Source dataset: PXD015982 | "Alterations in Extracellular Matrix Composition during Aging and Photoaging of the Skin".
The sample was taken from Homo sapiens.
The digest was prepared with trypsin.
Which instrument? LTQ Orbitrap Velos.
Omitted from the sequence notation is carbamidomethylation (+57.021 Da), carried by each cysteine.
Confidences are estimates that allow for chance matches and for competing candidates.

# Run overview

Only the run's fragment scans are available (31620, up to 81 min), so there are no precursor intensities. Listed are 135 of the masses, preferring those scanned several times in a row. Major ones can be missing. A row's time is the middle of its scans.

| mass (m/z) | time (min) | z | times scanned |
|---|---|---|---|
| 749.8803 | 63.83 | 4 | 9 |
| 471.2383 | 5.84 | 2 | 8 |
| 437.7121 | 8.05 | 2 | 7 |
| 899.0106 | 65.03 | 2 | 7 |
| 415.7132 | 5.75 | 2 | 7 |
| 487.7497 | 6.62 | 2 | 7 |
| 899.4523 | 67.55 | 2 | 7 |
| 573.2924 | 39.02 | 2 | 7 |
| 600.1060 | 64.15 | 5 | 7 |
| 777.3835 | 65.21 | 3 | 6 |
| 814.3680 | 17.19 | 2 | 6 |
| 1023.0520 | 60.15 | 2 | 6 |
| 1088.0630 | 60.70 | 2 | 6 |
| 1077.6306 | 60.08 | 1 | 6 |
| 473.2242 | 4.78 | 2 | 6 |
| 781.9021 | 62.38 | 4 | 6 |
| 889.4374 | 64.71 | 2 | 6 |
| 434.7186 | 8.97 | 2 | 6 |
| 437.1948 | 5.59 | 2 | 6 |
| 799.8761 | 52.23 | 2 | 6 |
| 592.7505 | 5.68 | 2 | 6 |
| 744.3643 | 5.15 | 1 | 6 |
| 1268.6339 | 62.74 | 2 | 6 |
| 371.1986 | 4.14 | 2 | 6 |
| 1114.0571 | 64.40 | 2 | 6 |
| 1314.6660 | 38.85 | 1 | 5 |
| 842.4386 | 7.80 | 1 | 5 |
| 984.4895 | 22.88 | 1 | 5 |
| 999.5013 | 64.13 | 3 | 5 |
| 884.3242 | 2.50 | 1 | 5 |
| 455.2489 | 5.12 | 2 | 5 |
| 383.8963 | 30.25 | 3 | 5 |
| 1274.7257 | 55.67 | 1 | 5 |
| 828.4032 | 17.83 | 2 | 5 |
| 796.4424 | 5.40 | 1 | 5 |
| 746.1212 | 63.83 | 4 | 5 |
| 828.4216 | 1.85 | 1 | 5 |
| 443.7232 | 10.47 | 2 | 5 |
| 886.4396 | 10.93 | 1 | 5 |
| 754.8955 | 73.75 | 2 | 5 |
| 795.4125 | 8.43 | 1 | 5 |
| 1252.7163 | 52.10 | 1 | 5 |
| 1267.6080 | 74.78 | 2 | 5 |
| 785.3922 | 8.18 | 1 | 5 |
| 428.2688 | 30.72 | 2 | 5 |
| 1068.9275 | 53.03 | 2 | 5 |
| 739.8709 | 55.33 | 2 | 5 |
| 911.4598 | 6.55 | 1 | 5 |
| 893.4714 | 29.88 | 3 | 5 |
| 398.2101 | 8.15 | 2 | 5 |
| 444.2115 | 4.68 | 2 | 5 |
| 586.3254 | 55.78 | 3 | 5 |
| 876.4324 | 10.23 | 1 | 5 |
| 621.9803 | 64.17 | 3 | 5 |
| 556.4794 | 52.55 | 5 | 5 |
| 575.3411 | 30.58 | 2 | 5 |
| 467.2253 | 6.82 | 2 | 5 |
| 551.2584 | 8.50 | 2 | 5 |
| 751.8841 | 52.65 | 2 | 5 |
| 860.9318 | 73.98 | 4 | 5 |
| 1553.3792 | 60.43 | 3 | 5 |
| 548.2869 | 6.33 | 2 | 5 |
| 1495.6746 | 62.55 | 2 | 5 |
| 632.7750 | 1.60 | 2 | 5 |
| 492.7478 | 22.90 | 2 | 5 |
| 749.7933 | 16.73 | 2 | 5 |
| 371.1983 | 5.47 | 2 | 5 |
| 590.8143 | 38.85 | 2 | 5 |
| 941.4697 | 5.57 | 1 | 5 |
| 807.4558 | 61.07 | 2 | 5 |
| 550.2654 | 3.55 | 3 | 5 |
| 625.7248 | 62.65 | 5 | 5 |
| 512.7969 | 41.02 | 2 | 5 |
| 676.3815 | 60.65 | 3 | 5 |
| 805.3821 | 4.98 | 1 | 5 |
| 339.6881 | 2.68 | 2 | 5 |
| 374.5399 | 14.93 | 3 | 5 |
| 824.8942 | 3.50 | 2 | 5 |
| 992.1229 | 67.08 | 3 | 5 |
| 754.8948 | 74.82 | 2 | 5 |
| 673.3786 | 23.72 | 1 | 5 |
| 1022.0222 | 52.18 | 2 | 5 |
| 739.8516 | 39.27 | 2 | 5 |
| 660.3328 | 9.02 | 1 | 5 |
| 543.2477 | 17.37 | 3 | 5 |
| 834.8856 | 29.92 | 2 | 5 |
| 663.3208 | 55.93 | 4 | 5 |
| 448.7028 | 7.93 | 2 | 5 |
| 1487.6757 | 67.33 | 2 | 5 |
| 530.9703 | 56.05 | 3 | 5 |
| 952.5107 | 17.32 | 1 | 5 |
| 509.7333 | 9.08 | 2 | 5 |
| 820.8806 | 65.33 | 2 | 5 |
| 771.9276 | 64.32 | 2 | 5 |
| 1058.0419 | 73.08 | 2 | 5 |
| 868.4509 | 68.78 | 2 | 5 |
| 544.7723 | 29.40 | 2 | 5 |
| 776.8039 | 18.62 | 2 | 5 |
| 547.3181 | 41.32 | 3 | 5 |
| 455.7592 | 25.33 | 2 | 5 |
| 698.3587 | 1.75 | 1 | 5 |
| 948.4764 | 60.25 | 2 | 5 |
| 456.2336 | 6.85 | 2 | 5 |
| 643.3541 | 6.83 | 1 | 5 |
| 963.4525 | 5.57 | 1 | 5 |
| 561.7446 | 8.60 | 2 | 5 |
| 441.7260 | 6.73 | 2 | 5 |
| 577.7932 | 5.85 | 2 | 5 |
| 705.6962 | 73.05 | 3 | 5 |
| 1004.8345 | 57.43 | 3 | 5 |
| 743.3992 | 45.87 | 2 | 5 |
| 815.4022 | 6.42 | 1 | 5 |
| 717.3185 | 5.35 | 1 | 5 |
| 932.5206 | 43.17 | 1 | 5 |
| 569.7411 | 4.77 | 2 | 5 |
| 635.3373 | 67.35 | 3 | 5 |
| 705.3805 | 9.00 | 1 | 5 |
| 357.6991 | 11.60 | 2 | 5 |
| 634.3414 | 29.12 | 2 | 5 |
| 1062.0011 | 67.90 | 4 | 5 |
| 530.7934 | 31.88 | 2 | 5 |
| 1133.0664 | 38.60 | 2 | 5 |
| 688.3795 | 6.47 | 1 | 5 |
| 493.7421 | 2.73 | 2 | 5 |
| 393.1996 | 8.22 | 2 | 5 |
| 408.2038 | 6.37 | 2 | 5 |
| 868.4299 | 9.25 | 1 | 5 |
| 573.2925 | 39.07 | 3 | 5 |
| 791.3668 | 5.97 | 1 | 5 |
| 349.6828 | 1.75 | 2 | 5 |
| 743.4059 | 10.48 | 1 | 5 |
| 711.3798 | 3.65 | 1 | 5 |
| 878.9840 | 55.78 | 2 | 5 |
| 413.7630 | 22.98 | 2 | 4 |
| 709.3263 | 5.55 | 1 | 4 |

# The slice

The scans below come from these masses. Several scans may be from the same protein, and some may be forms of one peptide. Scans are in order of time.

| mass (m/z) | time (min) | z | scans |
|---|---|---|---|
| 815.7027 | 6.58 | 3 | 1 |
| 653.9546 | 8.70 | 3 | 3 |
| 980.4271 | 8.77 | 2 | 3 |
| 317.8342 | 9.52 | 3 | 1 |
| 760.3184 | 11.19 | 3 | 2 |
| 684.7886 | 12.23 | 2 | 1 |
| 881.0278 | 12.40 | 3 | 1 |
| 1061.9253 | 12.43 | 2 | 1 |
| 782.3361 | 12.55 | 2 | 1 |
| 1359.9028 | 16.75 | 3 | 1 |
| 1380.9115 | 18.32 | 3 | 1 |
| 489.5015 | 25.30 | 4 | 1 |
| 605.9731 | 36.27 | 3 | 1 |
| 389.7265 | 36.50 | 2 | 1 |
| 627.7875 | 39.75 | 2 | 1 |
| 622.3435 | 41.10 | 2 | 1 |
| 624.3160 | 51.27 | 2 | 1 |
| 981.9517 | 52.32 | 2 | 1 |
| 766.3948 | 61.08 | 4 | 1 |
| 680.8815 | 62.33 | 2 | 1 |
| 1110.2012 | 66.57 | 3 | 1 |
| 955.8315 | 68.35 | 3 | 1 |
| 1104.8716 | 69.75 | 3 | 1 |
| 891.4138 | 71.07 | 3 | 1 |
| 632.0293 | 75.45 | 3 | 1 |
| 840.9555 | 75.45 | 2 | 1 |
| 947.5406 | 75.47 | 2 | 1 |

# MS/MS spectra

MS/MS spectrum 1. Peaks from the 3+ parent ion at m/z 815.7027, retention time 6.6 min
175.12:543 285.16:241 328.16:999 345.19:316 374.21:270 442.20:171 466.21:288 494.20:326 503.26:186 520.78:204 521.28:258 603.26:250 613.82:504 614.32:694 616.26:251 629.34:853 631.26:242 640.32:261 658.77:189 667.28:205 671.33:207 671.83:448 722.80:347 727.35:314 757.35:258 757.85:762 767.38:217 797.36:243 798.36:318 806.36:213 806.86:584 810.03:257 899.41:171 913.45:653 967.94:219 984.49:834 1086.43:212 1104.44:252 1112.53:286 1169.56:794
Putative peptide: QSGTHHTESSSHGQAVSSHEQAR
Reliability: almost certain, 99%
Matched peaks: y(9) at 984.49, y(11) at 1169.56, y(8) at 913.45, y(1) at 175.12, b(14)-17(2+) at 722.80, b(5)-17 at 494.20, y(6) at 727.35, int HEQA at 466.21, y(10) at 1112.53, y(3) at 374.21, y(5) at 640.32, precursor-17(3+) at 810.03, y(7)-17 at 797.36, b(6)-17 at 631.26, y(18)(2+) at 967.94, b(13)(2+) at 667.28, b(13)-17(2+) at 658.77, y(4) at 503.26, y(17)(2+) at 899.41

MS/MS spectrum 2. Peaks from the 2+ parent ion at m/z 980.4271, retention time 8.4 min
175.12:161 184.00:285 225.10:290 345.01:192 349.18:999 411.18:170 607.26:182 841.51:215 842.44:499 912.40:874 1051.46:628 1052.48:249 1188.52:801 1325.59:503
Putative peptide: HSWSHHHEASTQADSSR
Reliability: highly likely, 90%
Matched peaks: y(3) at 349.18, y(11) at 1188.52, y(10) at 1051.46, y(12) at 1325.59, b(2) at 225.10, b(3) at 411.18, y(1) at 175.12

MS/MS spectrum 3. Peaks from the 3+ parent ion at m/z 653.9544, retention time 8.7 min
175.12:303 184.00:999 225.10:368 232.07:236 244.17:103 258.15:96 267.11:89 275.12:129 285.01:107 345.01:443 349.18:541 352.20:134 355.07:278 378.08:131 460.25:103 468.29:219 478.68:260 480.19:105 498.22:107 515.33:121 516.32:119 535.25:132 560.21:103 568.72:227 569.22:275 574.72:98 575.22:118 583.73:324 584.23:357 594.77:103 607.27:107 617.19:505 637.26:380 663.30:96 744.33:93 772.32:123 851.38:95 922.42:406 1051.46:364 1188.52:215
The same neutral mass as scan 2, in a different charge state and at about the same time. Shared peaks include that scan's b(2), y(1), y(3), y(10) and y(11).
Putative peptide: HSWSHHHEASTQADSSR
Reliability: almost certain, 99%
Matched peaks: y(3) at 349.18, y(9) at 922.42, b(2) at 225.10, y(10) at 1051.46, y(1) at 175.12, y(11) at 1188.52, y(5) at 535.25, b(6) at 772.32, b(4) at 498.22, b(4)-18 at 480.19, y(11)(2+) at 594.77, y(6) at 663.30, y(8) at 851.38, a(6) at 744.33

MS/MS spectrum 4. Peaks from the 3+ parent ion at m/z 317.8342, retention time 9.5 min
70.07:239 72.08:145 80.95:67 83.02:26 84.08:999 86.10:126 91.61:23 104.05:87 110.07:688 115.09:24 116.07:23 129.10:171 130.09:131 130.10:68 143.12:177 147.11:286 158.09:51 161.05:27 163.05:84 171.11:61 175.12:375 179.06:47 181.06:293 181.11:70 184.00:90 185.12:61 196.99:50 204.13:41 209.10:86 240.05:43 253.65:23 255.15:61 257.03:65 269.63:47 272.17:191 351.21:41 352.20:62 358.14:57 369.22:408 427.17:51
Putative peptide: KMDAHPPR
Reliability: almost certain, 98%
Matched peaks: imm. K-17 at 84.08, imm. H at 110.07, y(3) at 369.22, y(1) at 175.12, imm. P at 70.07, y(2) at 272.17, imm. M at 104.05, int AH at 209.10, int AH-28 at 181.11, y(3)-17 at 352.20, y(3)(2+) at 185.12, y(2)-17 at 255.15, b(3)-17 at 358.14, y(1)-17 at 158.09, y(3)-18 at 351.21, y(4)(2+) at 253.65

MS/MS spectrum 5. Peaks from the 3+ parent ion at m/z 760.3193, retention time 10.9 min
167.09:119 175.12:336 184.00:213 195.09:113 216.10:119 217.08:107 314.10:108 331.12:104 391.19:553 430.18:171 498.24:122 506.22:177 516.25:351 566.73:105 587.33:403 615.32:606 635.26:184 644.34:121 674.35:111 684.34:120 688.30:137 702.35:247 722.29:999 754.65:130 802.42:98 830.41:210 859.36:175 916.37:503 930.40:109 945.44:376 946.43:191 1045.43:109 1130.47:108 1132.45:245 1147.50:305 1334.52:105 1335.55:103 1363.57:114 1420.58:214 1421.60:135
Putative peptide: RQGSSVSQDSDSEGHSEDSER
Reliability: almost certain, 99%
Matched peaks: y(6) at 722.29, b(6) at 615.32, y(3) at 391.19, y(8) at 916.37, a(6) at 587.33, b(9) at 945.44, b(5) at 516.25, y(1) at 175.12, b(11) at 1147.50, b(7) at 702.35, y(10) at 1132.45, b(14) at 1420.58, b(8) at 830.41, y(5) at 635.26, y(4) at 506.22, y(7) at 859.36, y(7)(2+) at 430.18, precursor-17(3+) at 754.65, b(5)-18 at 498.24, b(7)-18 at 684.34, int GH-28 at 167.09, int SQ at 216.10, b(13) at 1363.57, int GH at 195.09, y(9) at 1045.43, b(11)-17 at 1130.47, int SE at 217.08, y(10)(2+) at 566.73, y(12) at 1334.52, int SQD at 331.12, a(8) at 802.42

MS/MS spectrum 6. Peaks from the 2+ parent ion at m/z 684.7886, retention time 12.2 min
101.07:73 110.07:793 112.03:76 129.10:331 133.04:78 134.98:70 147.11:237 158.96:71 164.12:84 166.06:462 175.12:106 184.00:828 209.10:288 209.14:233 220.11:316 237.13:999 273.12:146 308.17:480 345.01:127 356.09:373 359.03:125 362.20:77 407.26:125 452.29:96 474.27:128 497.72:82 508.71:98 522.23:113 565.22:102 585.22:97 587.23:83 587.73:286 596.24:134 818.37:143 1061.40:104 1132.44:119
Putative peptide: VHAYTCDCSQK
Reliability: almost certain, 99%
Matched peaks: b(2) at 237.13, imm. H at 110.07, b(3) at 308.17, y(1)-18 at 129.10, y(1) at 147.11, a(2) at 209.14, y(9) at 1132.44, y(4) at 522.23, y(8) at 1061.40, imm. C(cam) at 133.04, y(3) at 362.20, imm. Q at 101.07

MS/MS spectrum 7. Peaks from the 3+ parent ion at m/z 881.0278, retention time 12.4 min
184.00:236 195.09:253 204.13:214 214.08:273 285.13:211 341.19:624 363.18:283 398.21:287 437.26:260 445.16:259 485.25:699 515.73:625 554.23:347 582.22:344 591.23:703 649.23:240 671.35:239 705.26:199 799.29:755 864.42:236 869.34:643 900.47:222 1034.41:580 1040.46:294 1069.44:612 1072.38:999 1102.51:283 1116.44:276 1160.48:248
Putative peptide: GSSGSQASDSEGHSENSDTQSVSGHGK with a sodium ion in place of a proton (+21.982 Da) (unlocalised)
Reliability: about even, 40%
Matched peaks: b(12) at 1072.38, b(9) at 799.29, y(5) at 485.25, y(3) at 341.19, y(21)(2+) at 1069.44, y(4) at 398.21, y(11) at 1102.51, b(3)-18 at 214.08, int GH at 195.09, y(7) at 671.35, y(9) at 900.47, y(2) at 204.13

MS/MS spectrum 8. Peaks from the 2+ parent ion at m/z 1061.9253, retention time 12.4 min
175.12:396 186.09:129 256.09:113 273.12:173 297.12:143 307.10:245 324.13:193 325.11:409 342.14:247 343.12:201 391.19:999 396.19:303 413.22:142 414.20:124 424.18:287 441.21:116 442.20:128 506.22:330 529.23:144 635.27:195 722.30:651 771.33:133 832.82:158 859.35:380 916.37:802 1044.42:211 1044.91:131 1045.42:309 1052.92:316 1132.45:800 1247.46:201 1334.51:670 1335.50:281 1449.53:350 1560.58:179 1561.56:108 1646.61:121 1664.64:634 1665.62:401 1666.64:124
Compared with scan 5, this peptide measures about 156.10 Da lighter. Recurring here: that scan's y(4), y(5), y(6), y(7), y(8), y(9), y(10) and y(12).
Putative peptide: QGSSVSQDSDSEGHSEDSER
Reliability: almost certain, 99%
Matched peaks: y(3) at 391.19, y(8) at 916.37, y(10) at 1132.45, y(12) at 1334.51, y(6) at 722.30, y(15) at 1664.64, y(1) at 175.12, y(7) at 859.35, y(13) at 1449.53, y(4) at 506.22, precursor-18(2+) at 1052.92, y(9) at 1045.42, b(4)-18 at 342.14, y(11) at 1247.46, b(4)-17 at 343.12, y(5) at 635.27, int EGH at 324.13, y(14)-17 at 1560.58, b(3) at 273.12, y(15)(2+) at 832.82, b(6)-17 at 529.23, b(8)-18 at 771.33, b(2) at 186.09, b(5)-17 at 442.20, y(15)-18 at 1646.61, b(5)-18 at 441.21, b(3)-17 at 256.09

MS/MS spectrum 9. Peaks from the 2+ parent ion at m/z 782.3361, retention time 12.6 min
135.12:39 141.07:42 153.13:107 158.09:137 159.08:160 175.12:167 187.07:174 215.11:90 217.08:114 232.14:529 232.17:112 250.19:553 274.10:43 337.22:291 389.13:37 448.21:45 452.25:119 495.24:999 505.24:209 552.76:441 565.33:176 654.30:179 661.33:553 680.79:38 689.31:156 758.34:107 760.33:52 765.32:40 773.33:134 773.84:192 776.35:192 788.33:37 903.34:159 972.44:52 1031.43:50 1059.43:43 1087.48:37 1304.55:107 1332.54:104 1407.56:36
Putative peptide: GETGDDGRDGVGSEGR
Reliability: almost certain, 99%
Matched peaks: y(10)(2+) at 495.24, y(7) at 661.33, y(2) at 232.14, y(11)(2+) at 552.76, y(5) at 505.24, y(8) at 776.35, precursor-18(2+) isotope at 773.84, b(2) at 187.07, y(1) at 175.12, a(2) at 159.08, b(9) at 903.34, y(14)(2+) at 689.31, y(1)-17 at 158.09, precursor-18(2+) at 773.33, int SE at 217.08, y(8)-18 at 758.34, b(14) at 1332.54, y(2)-17 at 215.11, y(10)-17 at 972.44, y(4) at 448.21, int TGD at 274.10, b(11) at 1059.43, y(14)-17(2+) at 680.79, y(11)-17 at 1087.48, int TGDD at 389.13

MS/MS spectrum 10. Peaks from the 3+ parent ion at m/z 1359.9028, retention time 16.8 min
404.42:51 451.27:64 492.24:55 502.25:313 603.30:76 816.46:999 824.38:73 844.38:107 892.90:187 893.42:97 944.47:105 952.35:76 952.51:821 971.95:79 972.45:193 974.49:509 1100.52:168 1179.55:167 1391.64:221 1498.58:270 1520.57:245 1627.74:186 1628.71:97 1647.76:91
Putative peptide: GSSGSQASDSEGHSEDSDTQSVSAHGQAGPHQQSHQESTR
Reliability: about even, 60%
Matched peaks: y(12) at 1391.64, y(8) at 972.45, y(16)(2+) at 892.90, y(9) at 1100.52, y(22)(2+) at 1179.55, y(7) at 844.38, y(15) at 1647.76, y(18)(2+) at 971.95, y(15)(2+) at 824.38, y(4) at 492.24

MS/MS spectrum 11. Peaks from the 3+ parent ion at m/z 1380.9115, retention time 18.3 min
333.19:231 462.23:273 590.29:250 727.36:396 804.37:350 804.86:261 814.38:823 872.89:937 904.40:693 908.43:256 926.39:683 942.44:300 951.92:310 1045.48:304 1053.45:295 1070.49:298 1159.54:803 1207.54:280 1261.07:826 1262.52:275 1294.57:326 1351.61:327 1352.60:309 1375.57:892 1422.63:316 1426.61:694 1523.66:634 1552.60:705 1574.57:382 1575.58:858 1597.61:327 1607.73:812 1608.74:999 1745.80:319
Putative peptide: GYSGSQASDNEGHSEDSDTQSVSAHGQAGSHQQSHQESAR
Reliability: highly likely, 90%
Matched peaks: y(15) isotope at 1608.74, y(16)(2+) at 872.89, y(7) at 814.38, y(15) at 1607.73, y(22)(2+) at 1159.54, y(6) at 727.36, y(15)(2+) at 804.37, y(12) at 1351.61, y(11) at 1294.57, y(13) at 1422.63, y(18)(2+) at 951.92, y(8) at 942.44, y(9) at 1070.49, y(9)-17 at 1053.45, y(10) at 1207.54, y(4) at 462.23, y(17)(2+) at 908.43, y(5) at 590.29, y(3) at 333.19

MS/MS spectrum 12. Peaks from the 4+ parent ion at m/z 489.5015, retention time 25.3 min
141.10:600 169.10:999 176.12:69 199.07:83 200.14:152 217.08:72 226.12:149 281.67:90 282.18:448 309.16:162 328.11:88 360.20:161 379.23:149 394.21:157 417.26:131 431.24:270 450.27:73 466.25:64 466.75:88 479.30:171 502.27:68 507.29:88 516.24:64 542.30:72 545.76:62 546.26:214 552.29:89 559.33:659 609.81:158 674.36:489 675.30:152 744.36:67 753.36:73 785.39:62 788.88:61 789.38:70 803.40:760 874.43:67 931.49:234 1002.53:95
Putative peptide: unknown

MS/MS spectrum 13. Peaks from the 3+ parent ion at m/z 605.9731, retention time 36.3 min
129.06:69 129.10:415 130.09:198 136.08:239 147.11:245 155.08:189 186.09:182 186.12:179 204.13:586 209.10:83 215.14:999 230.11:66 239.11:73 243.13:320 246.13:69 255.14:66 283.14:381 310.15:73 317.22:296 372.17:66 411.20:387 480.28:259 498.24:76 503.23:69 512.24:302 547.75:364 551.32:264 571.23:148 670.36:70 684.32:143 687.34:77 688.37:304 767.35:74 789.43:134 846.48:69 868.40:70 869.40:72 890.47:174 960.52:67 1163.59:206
Putative peptide: LEPGQQCLTTHAYLGK
Reliability: almost certain, 99%
Matched peaks: a(2) at 215.14, y(2) at 204.13, y(1)-18 at 129.10, int PGQQ at 411.20, int PGQ at 283.14, b(2) at 243.13, y(6) at 688.37, y(3) at 317.22, y(5) at 551.32, y(4) at 480.28, y(1) at 147.11, imm. Y at 136.08, y(10) at 1163.59, y(1)-17 at 130.09, int PG at 155.08, int GQ at 186.09, y(2)-18 at 186.12, y(8) at 890.47, int PGQQC at 571.23, int PGQQCL at 684.32, y(7) at 789.43, int HA at 209.10, int TH at 239.11, int THA at 310.15, int QCLT at 503.23, int HAY at 372.17

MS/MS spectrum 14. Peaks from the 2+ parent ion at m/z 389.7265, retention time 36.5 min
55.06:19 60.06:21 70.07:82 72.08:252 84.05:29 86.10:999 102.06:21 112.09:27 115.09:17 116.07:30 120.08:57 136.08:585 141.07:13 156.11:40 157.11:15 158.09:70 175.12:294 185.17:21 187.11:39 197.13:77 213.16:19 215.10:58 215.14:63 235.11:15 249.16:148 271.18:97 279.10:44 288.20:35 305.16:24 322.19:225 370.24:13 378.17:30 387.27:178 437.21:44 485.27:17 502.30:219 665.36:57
Putative peptide: unidentified

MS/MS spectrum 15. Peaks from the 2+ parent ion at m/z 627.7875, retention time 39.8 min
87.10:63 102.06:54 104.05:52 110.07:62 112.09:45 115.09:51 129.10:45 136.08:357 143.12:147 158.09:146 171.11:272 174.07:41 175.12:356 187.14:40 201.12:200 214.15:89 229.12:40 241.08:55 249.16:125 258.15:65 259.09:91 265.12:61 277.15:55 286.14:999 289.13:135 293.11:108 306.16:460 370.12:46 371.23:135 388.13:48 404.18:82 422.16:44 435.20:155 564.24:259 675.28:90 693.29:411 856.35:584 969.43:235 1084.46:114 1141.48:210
Putative peptide: LGDLYEEEMR
Reliability: almost certain, 99%
Matched peaks: b(3) at 286.14, y(6) at 856.35, y(2) at 306.16, y(5) at 693.29, imm. Y at 136.08, y(1) at 175.12, b(2) at 171.11, y(4) at 564.24, y(7) at 969.43, y(9) at 1141.48, int DL-28 at 201.12, y(3) at 435.20, a(2) at 143.12, y(1)-17 at 158.09, y(2)-17 at 289.13, int LY-28 at 249.16, y(8) at 1084.46, int YE at 293.11, int EE at 259.09, y(5)-18 at 675.28, a(3) at 258.15, int YE-28 at 265.12, int EE-18 at 241.08, int LY at 277.15, imm. E at 102.06, imm. M at 104.05, int EEE at 388.13, int EEE-18 at 370.12, imm. R-17 at 112.09, int YEE at 422.16, int DL at 229.12

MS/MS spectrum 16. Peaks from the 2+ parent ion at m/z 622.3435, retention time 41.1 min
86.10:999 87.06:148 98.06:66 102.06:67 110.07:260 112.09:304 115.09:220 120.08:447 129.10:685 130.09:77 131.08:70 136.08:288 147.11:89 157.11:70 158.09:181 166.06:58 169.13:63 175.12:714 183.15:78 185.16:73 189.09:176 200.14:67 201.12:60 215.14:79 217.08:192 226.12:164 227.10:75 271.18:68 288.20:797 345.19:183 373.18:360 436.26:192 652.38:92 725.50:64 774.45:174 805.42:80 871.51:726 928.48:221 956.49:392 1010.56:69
Putative peptide: SERPPIFEIR
Reliability: almost certain, 99%
Matched peaks: imm. L/I at 86.10, y(2) at 288.20, y(7) at 871.51, y(1) at 175.12, imm. F at 120.08, b(8) at 956.49, b(3) at 373.18, imm. R-17 at 112.09, b(2) at 217.08, y(7)(2+) at 436.26, a(3) at 345.19, y(1)-17 at 158.09, a(2) at 189.09, y(6) at 774.45, y(1)-18 at 157.11, y(2)-17 at 271.18, imm. E at 102.06

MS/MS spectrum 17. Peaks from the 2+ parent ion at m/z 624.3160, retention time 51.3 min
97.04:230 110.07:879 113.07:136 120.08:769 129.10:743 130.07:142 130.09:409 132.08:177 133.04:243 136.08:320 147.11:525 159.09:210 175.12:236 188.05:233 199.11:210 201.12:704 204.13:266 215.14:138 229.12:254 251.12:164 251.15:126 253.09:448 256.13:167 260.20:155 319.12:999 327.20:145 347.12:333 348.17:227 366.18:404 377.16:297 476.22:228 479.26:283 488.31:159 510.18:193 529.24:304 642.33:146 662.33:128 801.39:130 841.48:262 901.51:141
Putative peptide: CWYIHDLLK
Reliability: almost certain, 99%
Matched peaks: a(2) at 319.12, imm. H at 110.07, y(1)-18 at 129.10, y(1) at 147.11, y(1)-17 at 130.09, int IHD at 366.18, b(2) at 347.12, imm. Y at 136.08, int YIHD at 529.24, int IHDL at 479.26, a(1) at 133.04, imm. W at 159.09, b(3) at 510.18, y(4) at 488.31, y(2) at 260.20, y(7) at 901.51

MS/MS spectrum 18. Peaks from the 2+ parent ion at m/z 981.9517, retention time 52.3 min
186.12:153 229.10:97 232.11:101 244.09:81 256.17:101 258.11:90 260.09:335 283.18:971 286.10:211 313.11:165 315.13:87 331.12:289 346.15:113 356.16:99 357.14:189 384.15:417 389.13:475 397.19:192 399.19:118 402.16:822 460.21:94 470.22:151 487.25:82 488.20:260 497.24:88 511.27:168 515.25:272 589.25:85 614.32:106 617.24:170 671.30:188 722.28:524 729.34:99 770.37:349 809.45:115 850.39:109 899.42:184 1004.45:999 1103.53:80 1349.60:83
Putative peptide: SGDAAIVDMVPGKPMCVES
Reliability: almost certain, 99%
Matched peaks: y(9) at 1004.45, int PGK at 283.18, b(5) at 402.16, y(6) at 722.28, int PMC at 389.13, b(5)-18 at 384.15, b(3) at 260.09, b(4) at 331.12, b(6) at 515.25, int PMCV at 488.20, int PGKPMC at 671.30, int PGKPM at 511.27, b(4)-18 at 313.11, int GK at 186.12, int VDM at 346.15, y(7) at 850.39, b(7) at 614.32, int AAI at 256.17, b(8) at 729.34, int PM at 229.10, int DAA at 258.11, b(6)-18 at 497.24, int GDAA at 315.13, y(12) at 1349.60, a(6) at 487.25, int GDA at 244.09, y(10) at 1103.53

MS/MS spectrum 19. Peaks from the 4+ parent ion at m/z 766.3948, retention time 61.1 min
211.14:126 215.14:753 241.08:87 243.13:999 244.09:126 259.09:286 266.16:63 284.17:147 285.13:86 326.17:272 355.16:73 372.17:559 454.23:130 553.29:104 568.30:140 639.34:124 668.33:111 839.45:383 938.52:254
Putative peptide: IEEIPLDQVDIDKENEMLVTVAHFHK
Reliability: highly likely, 90%
Matched peaks: b(2) at 243.13, a(2) at 215.14, b(3) at 372.17, y(7) at 839.45, int EE at 259.09, int PLD at 326.17, y(8) at 938.52, y(2) at 284.17, y(4) at 568.30, int PLDQ at 454.23, int IP at 211.14, int DQ at 244.09, int PLDQV at 553.29, int EE-18 at 241.08, int HF at 285.13, y(2)-18 at 266.16

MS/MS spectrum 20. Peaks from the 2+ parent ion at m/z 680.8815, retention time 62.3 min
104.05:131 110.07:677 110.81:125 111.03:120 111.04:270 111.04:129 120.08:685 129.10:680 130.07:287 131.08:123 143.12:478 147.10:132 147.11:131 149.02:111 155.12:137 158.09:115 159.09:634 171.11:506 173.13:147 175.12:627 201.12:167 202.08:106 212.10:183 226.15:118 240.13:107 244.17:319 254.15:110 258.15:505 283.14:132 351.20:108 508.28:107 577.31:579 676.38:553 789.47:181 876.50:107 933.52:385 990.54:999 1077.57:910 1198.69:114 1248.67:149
Putative peptide: LGLSGGSLVSMLAR
Reliability: almost certain, 99%
Matched peaks: y(10) at 990.54, y(11) at 1077.57, y(1) at 175.12, y(5) at 577.31, y(6) at 676.38, b(2) at 171.11, int GLS at 258.15, a(2) at 143.12, y(9) at 933.52, y(7) at 789.47, int LS at 201.12, int LS-28 at 173.13, imm. M at 104.05, y(1)-17 at 158.09, y(8) at 876.50, int GLS-18 at 240.13, int SGG at 202.08

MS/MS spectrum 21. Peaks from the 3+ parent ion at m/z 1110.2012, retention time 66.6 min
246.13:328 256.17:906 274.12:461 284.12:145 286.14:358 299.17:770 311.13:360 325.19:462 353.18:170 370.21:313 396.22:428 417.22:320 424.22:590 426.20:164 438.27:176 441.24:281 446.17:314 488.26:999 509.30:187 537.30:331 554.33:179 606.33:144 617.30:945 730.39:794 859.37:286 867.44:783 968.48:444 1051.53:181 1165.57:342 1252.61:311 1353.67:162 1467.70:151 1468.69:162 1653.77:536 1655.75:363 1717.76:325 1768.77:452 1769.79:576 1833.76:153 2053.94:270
Putative peptide: AALANLCIGDVITAIDGENTSNM(ox)THLEAQNR
Reliability: highly likely, 90%
Matched peaks: y(4) at 488.26, y(5) at 617.30, b(3) at 256.17, y(6) at 730.39, y(7) at 867.44, int LAN at 299.17, b(5)-17 at 424.22, y(16)-64 isotope at 1769.79, int LC at 274.12, y(16)-64 at 1768.77, y(8) at 968.48, int IGD at 286.14, y(21)(2+) at 1165.57, b(6)-17 at 537.30, int LC-28 at 246.13, y(15) at 1717.76, y(3) at 417.22, int CIGD at 446.17, int ALAN at 370.21, y(15)(2+) at 859.37, b(5) at 441.24, y(19)-64 at 2053.94, y(9)-64 at 1051.53, b(6) at 554.33

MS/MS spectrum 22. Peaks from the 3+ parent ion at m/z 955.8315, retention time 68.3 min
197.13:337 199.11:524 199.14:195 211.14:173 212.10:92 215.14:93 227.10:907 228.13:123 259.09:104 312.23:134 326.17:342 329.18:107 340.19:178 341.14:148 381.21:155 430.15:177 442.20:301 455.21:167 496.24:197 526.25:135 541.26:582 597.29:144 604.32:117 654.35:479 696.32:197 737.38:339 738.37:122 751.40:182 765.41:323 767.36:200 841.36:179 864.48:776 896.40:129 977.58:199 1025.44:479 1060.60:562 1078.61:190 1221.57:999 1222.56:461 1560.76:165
Putative peptide: LPIPESQVITINPELPVEEAAEDYAK
Reliability: almost certain, 99%
Matched peaks: y(11) at 1221.57, int PE at 227.10, b(8) at 864.48, int PESQV at 541.26, b(10)-18 at 1060.60, int PE-28 at 199.11, y(9) at 1025.44, int PESQVI at 654.35, int PVE at 326.17, int PV at 197.13, b(7) at 765.41, int PESQ at 442.20, y(7) at 767.36, b(9) at 977.58, y(4) at 496.24, y(6) at 696.32, b(10) at 1078.61, int IPE at 340.19, b(2) at 211.14, int PVEE at 455.21, y(14) at 1560.76, y(3) at 381.21, int NPE at 341.14, int PVEEAA at 597.29, y(8) at 896.40, int QV at 228.13, int TIN at 329.18, int EE at 259.09, int IT at 215.14, int NP at 212.10

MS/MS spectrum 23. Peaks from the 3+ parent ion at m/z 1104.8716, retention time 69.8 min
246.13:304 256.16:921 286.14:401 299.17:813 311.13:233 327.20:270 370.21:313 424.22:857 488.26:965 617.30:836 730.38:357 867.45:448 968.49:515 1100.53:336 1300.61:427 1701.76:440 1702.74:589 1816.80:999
Against scan 21, the neutral mass is about 15.99 Da lighter. The peaks in common include that scan's b(3), y(4), y(5), y(6), y(7) and y(8). Moved by the same mass: scan 21's y(15) to 1701.76.
Putative peptide: AALANLCIGDVITAIDGENTSNMTHLEAQNR
Reliability: highly likely, 90%
Matched peaks: y(16) at 1816.80, y(4) at 488.26, b(3) at 256.16, b(5)-17 at 424.22, y(5) at 617.30, int LAN at 299.17, y(8) at 968.49, y(7) at 867.45, y(15) at 1701.76, y(11) at 1300.61, int IGD at 286.14, y(6) at 730.38, int ALAN at 370.21, b(4) at 327.20

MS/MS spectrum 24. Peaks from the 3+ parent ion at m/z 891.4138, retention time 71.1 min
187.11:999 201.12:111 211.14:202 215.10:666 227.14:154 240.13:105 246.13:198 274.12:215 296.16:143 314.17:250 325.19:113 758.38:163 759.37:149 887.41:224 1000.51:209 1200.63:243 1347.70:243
Putative peptide: DVVCLNDVSCYFSLLEGGRPEDK
Reliability: highly likely, 90%
Matched peaks: a(2) at 187.11, b(2) at 215.10, b(3) at 314.17, y(11) at 1200.63, y(12) at 1347.70, y(8) at 887.41, int CL at 274.12, y(9) at 1000.51, int CL-28 at 246.13, y(7) at 758.38, b(3)-18 at 296.16, int SL at 201.12

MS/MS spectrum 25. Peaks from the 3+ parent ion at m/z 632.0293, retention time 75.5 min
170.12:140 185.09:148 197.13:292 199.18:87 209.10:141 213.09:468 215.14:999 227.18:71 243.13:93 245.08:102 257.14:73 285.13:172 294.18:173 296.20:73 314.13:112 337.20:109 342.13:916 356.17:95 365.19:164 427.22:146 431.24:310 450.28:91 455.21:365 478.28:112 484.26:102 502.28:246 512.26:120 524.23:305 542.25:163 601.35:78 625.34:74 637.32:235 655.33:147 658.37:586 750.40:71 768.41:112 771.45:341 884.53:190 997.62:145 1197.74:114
Putative peptide: EIPDEISILLLGVAHFK
Reliability: almost certain, 99%
Matched peaks: a(2) at 215.14, int PDE at 342.13, y(6) at 658.37, int PD at 213.09, b(4) at 455.21, y(7) at 771.45, y(3) at 431.24, y(4) at 502.28, y(8) at 884.53, y(2) at 294.18, int HF at 285.13, int GVAH at 365.19, int PDEIS at 542.25, int PD-28 at 185.09, int PDEISI at 655.33, a(4) at 427.22, y(9) at 997.62, int AH at 209.10, y(11) at 1197.74, int DE at 245.08, y(4)-18 at 484.26, int AHF at 356.17, b(2) at 243.13, int IL-28 at 199.18, y(5) at 601.35, int HF-28 at 257.14, int IL at 227.18

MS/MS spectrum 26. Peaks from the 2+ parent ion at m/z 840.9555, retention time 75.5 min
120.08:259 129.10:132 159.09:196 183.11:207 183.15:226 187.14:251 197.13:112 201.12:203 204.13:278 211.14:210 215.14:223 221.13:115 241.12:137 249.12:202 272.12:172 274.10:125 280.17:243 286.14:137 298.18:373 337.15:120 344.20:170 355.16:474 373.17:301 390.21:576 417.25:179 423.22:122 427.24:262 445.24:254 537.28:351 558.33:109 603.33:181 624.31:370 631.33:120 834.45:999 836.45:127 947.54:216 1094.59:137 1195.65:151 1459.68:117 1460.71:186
Putative peptide: GDVTLTFLPLSFWGK
Reliability: almost certain, 99%
Matched peaks: y(7) at 834.45, y(3) at 390.21, b(4)-18 at 355.16, int PLS at 298.18, y(5) at 624.31, y(4) at 537.28, b(4) at 373.17, y(2) at 204.13, imm. F at 120.08, int PLSF at 445.24, int TL-28 at 187.14, int PLS-18 at 280.17, int LP-28 at 183.15, int TL at 215.14, y(8) at 947.54, int LP at 211.14, int VT-18 at 183.11, int VT at 201.12, int TF at 249.12, imm. W at 159.09, b(3) at 272.12, y(10) at 1195.65, y(9) at 1094.59, y(1)-18 at 129.10, int PLSFW at 631.33, int TF-28 at 221.13, int TL-18 at 197.13

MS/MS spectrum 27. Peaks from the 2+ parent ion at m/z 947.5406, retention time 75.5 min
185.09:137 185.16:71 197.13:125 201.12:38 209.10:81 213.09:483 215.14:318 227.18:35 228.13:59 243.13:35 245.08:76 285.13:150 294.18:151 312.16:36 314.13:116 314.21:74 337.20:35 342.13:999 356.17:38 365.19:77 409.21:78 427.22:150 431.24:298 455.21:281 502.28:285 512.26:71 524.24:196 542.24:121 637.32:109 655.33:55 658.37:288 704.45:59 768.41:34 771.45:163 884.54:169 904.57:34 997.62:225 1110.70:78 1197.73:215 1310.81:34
Same neutral mass as scan 25, in a different charge state and at about the same time. Shared peaks include scan 25's y(2), y(3), y(4), y(6), y(7), y(8), y(9) and y(11).
Putative peptide: EIPDEISILLLGVAHFK
Reliability: almost certain, 99%
Matched peaks: int PDE at 342.13, int PD at 213.09, a(2) at 215.14, y(3) at 431.24, y(6) at 658.37, y(4) at 502.28, b(4) at 455.21, y(9) at 997.62, y(11) at 1197.73, y(8) at 884.54, y(7) at 771.45, y(2) at 294.18, int HF at 285.13, a(4) at 427.22, int PD-28 at 185.09, int PDEIS at 542.24, int AH at 209.10, y(10) at 1110.70, int GVAH at 365.19, int DE at 245.08, int ISI at 314.21, int GVA at 228.13, int PDEISI at 655.33, int AHF at 356.17, int IS at 201.12, b(2) at 243.13, int IL at 227.18, y(12) at 1310.81

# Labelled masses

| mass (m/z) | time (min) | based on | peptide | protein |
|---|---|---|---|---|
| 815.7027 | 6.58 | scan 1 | QSGTHHTESSSHGQAVSSHEQAR | FLG |
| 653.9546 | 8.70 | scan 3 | HSWSHHHEASTQADSSR | FLG |
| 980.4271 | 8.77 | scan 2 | HSWSHHHEASTQADSSR | FLG |
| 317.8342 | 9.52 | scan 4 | KMDAHPPR | GSN |
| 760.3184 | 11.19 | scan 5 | RQGSSVSQDSDSEGHSEDSER | FLG |
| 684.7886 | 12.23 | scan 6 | VHAYTCDCSQK | SDR16C5 |
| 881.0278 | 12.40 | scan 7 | GSSGSQASDSEGHSENSDTQSVSGHGK + a sodium ion in place of a proton (+21.982 Da) (site open) (only a guess) | FLG, if the peptide is right |
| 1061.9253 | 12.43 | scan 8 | QGSSVSQDSDSEGHSEDSER | FLG |
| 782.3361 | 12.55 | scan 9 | GETGDDGRDGVGSEGR | COL6A3 |
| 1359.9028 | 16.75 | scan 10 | GSSGSQASDSEGHSEDSDTQSVSAHGQAGPHQQSHQESTR (uncertain) | FLG, if the peptide is right |
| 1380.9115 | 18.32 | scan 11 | GYSGSQASDNEGHSEDSDTQSVSAHGQAGSHQQSHQESAR | FLG |
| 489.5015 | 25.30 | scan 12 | not assigned | - |
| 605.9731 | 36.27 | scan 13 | LEPGQQCLTTHAYLGK | LY6G6C |
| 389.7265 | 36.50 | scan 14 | not assigned | - |
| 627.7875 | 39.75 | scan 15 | LGDLYEEEMR | VIM |
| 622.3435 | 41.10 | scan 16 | SERPPIFEIR | LRP1 |
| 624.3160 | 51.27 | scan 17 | CWYIHDLLK | UFC1 |
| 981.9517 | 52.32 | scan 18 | SGDAAIVDMVPGKPMCVES | EEF1A1 (or a close relative) |
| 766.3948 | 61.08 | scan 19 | IEEIPLDQVDIDKENEMLVTVAHFHK | USP7 |
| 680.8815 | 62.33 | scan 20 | LGLSGGSLVSMLAR | PGLS |
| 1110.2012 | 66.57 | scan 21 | AALANLCIGDVITAIDGENTSNM(ox)THLEAQNR | PDLIM1 |
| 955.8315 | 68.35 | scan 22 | LPIPESQVITINPELPVEEAAEDYAK | PGLS |
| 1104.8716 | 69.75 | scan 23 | AALANLCIGDVITAIDGENTSNMTHLEAQNR | PDLIM1 |
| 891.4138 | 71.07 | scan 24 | DVVCLNDVSCYFSLLEGGRPEDK | DGKA |
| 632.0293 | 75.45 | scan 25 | EIPDEISILLLGVAHFK | SERPINF1 |
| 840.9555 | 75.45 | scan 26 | GDVTLTFLPLSFWGK | CD109 |
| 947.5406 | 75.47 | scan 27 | EIPDEISILLLGVAHFK | SERPINF1 |

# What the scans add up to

- Scans 1, 2, 3, 5, 8 and 11: 5 peptides of Filaggrin (FLG, P20930). These scans cover residues 941-961, 1328-1350, 2686-2725 and 3501-3517 of its 4061 residues. Scans 7 and 10 may belong here too.
- Scans 20 and 22: 2 peptides of 6-phosphogluconolactonase (PGLS, O95336). These scans cover residues 43-56 and 103-128 of its 258 residues.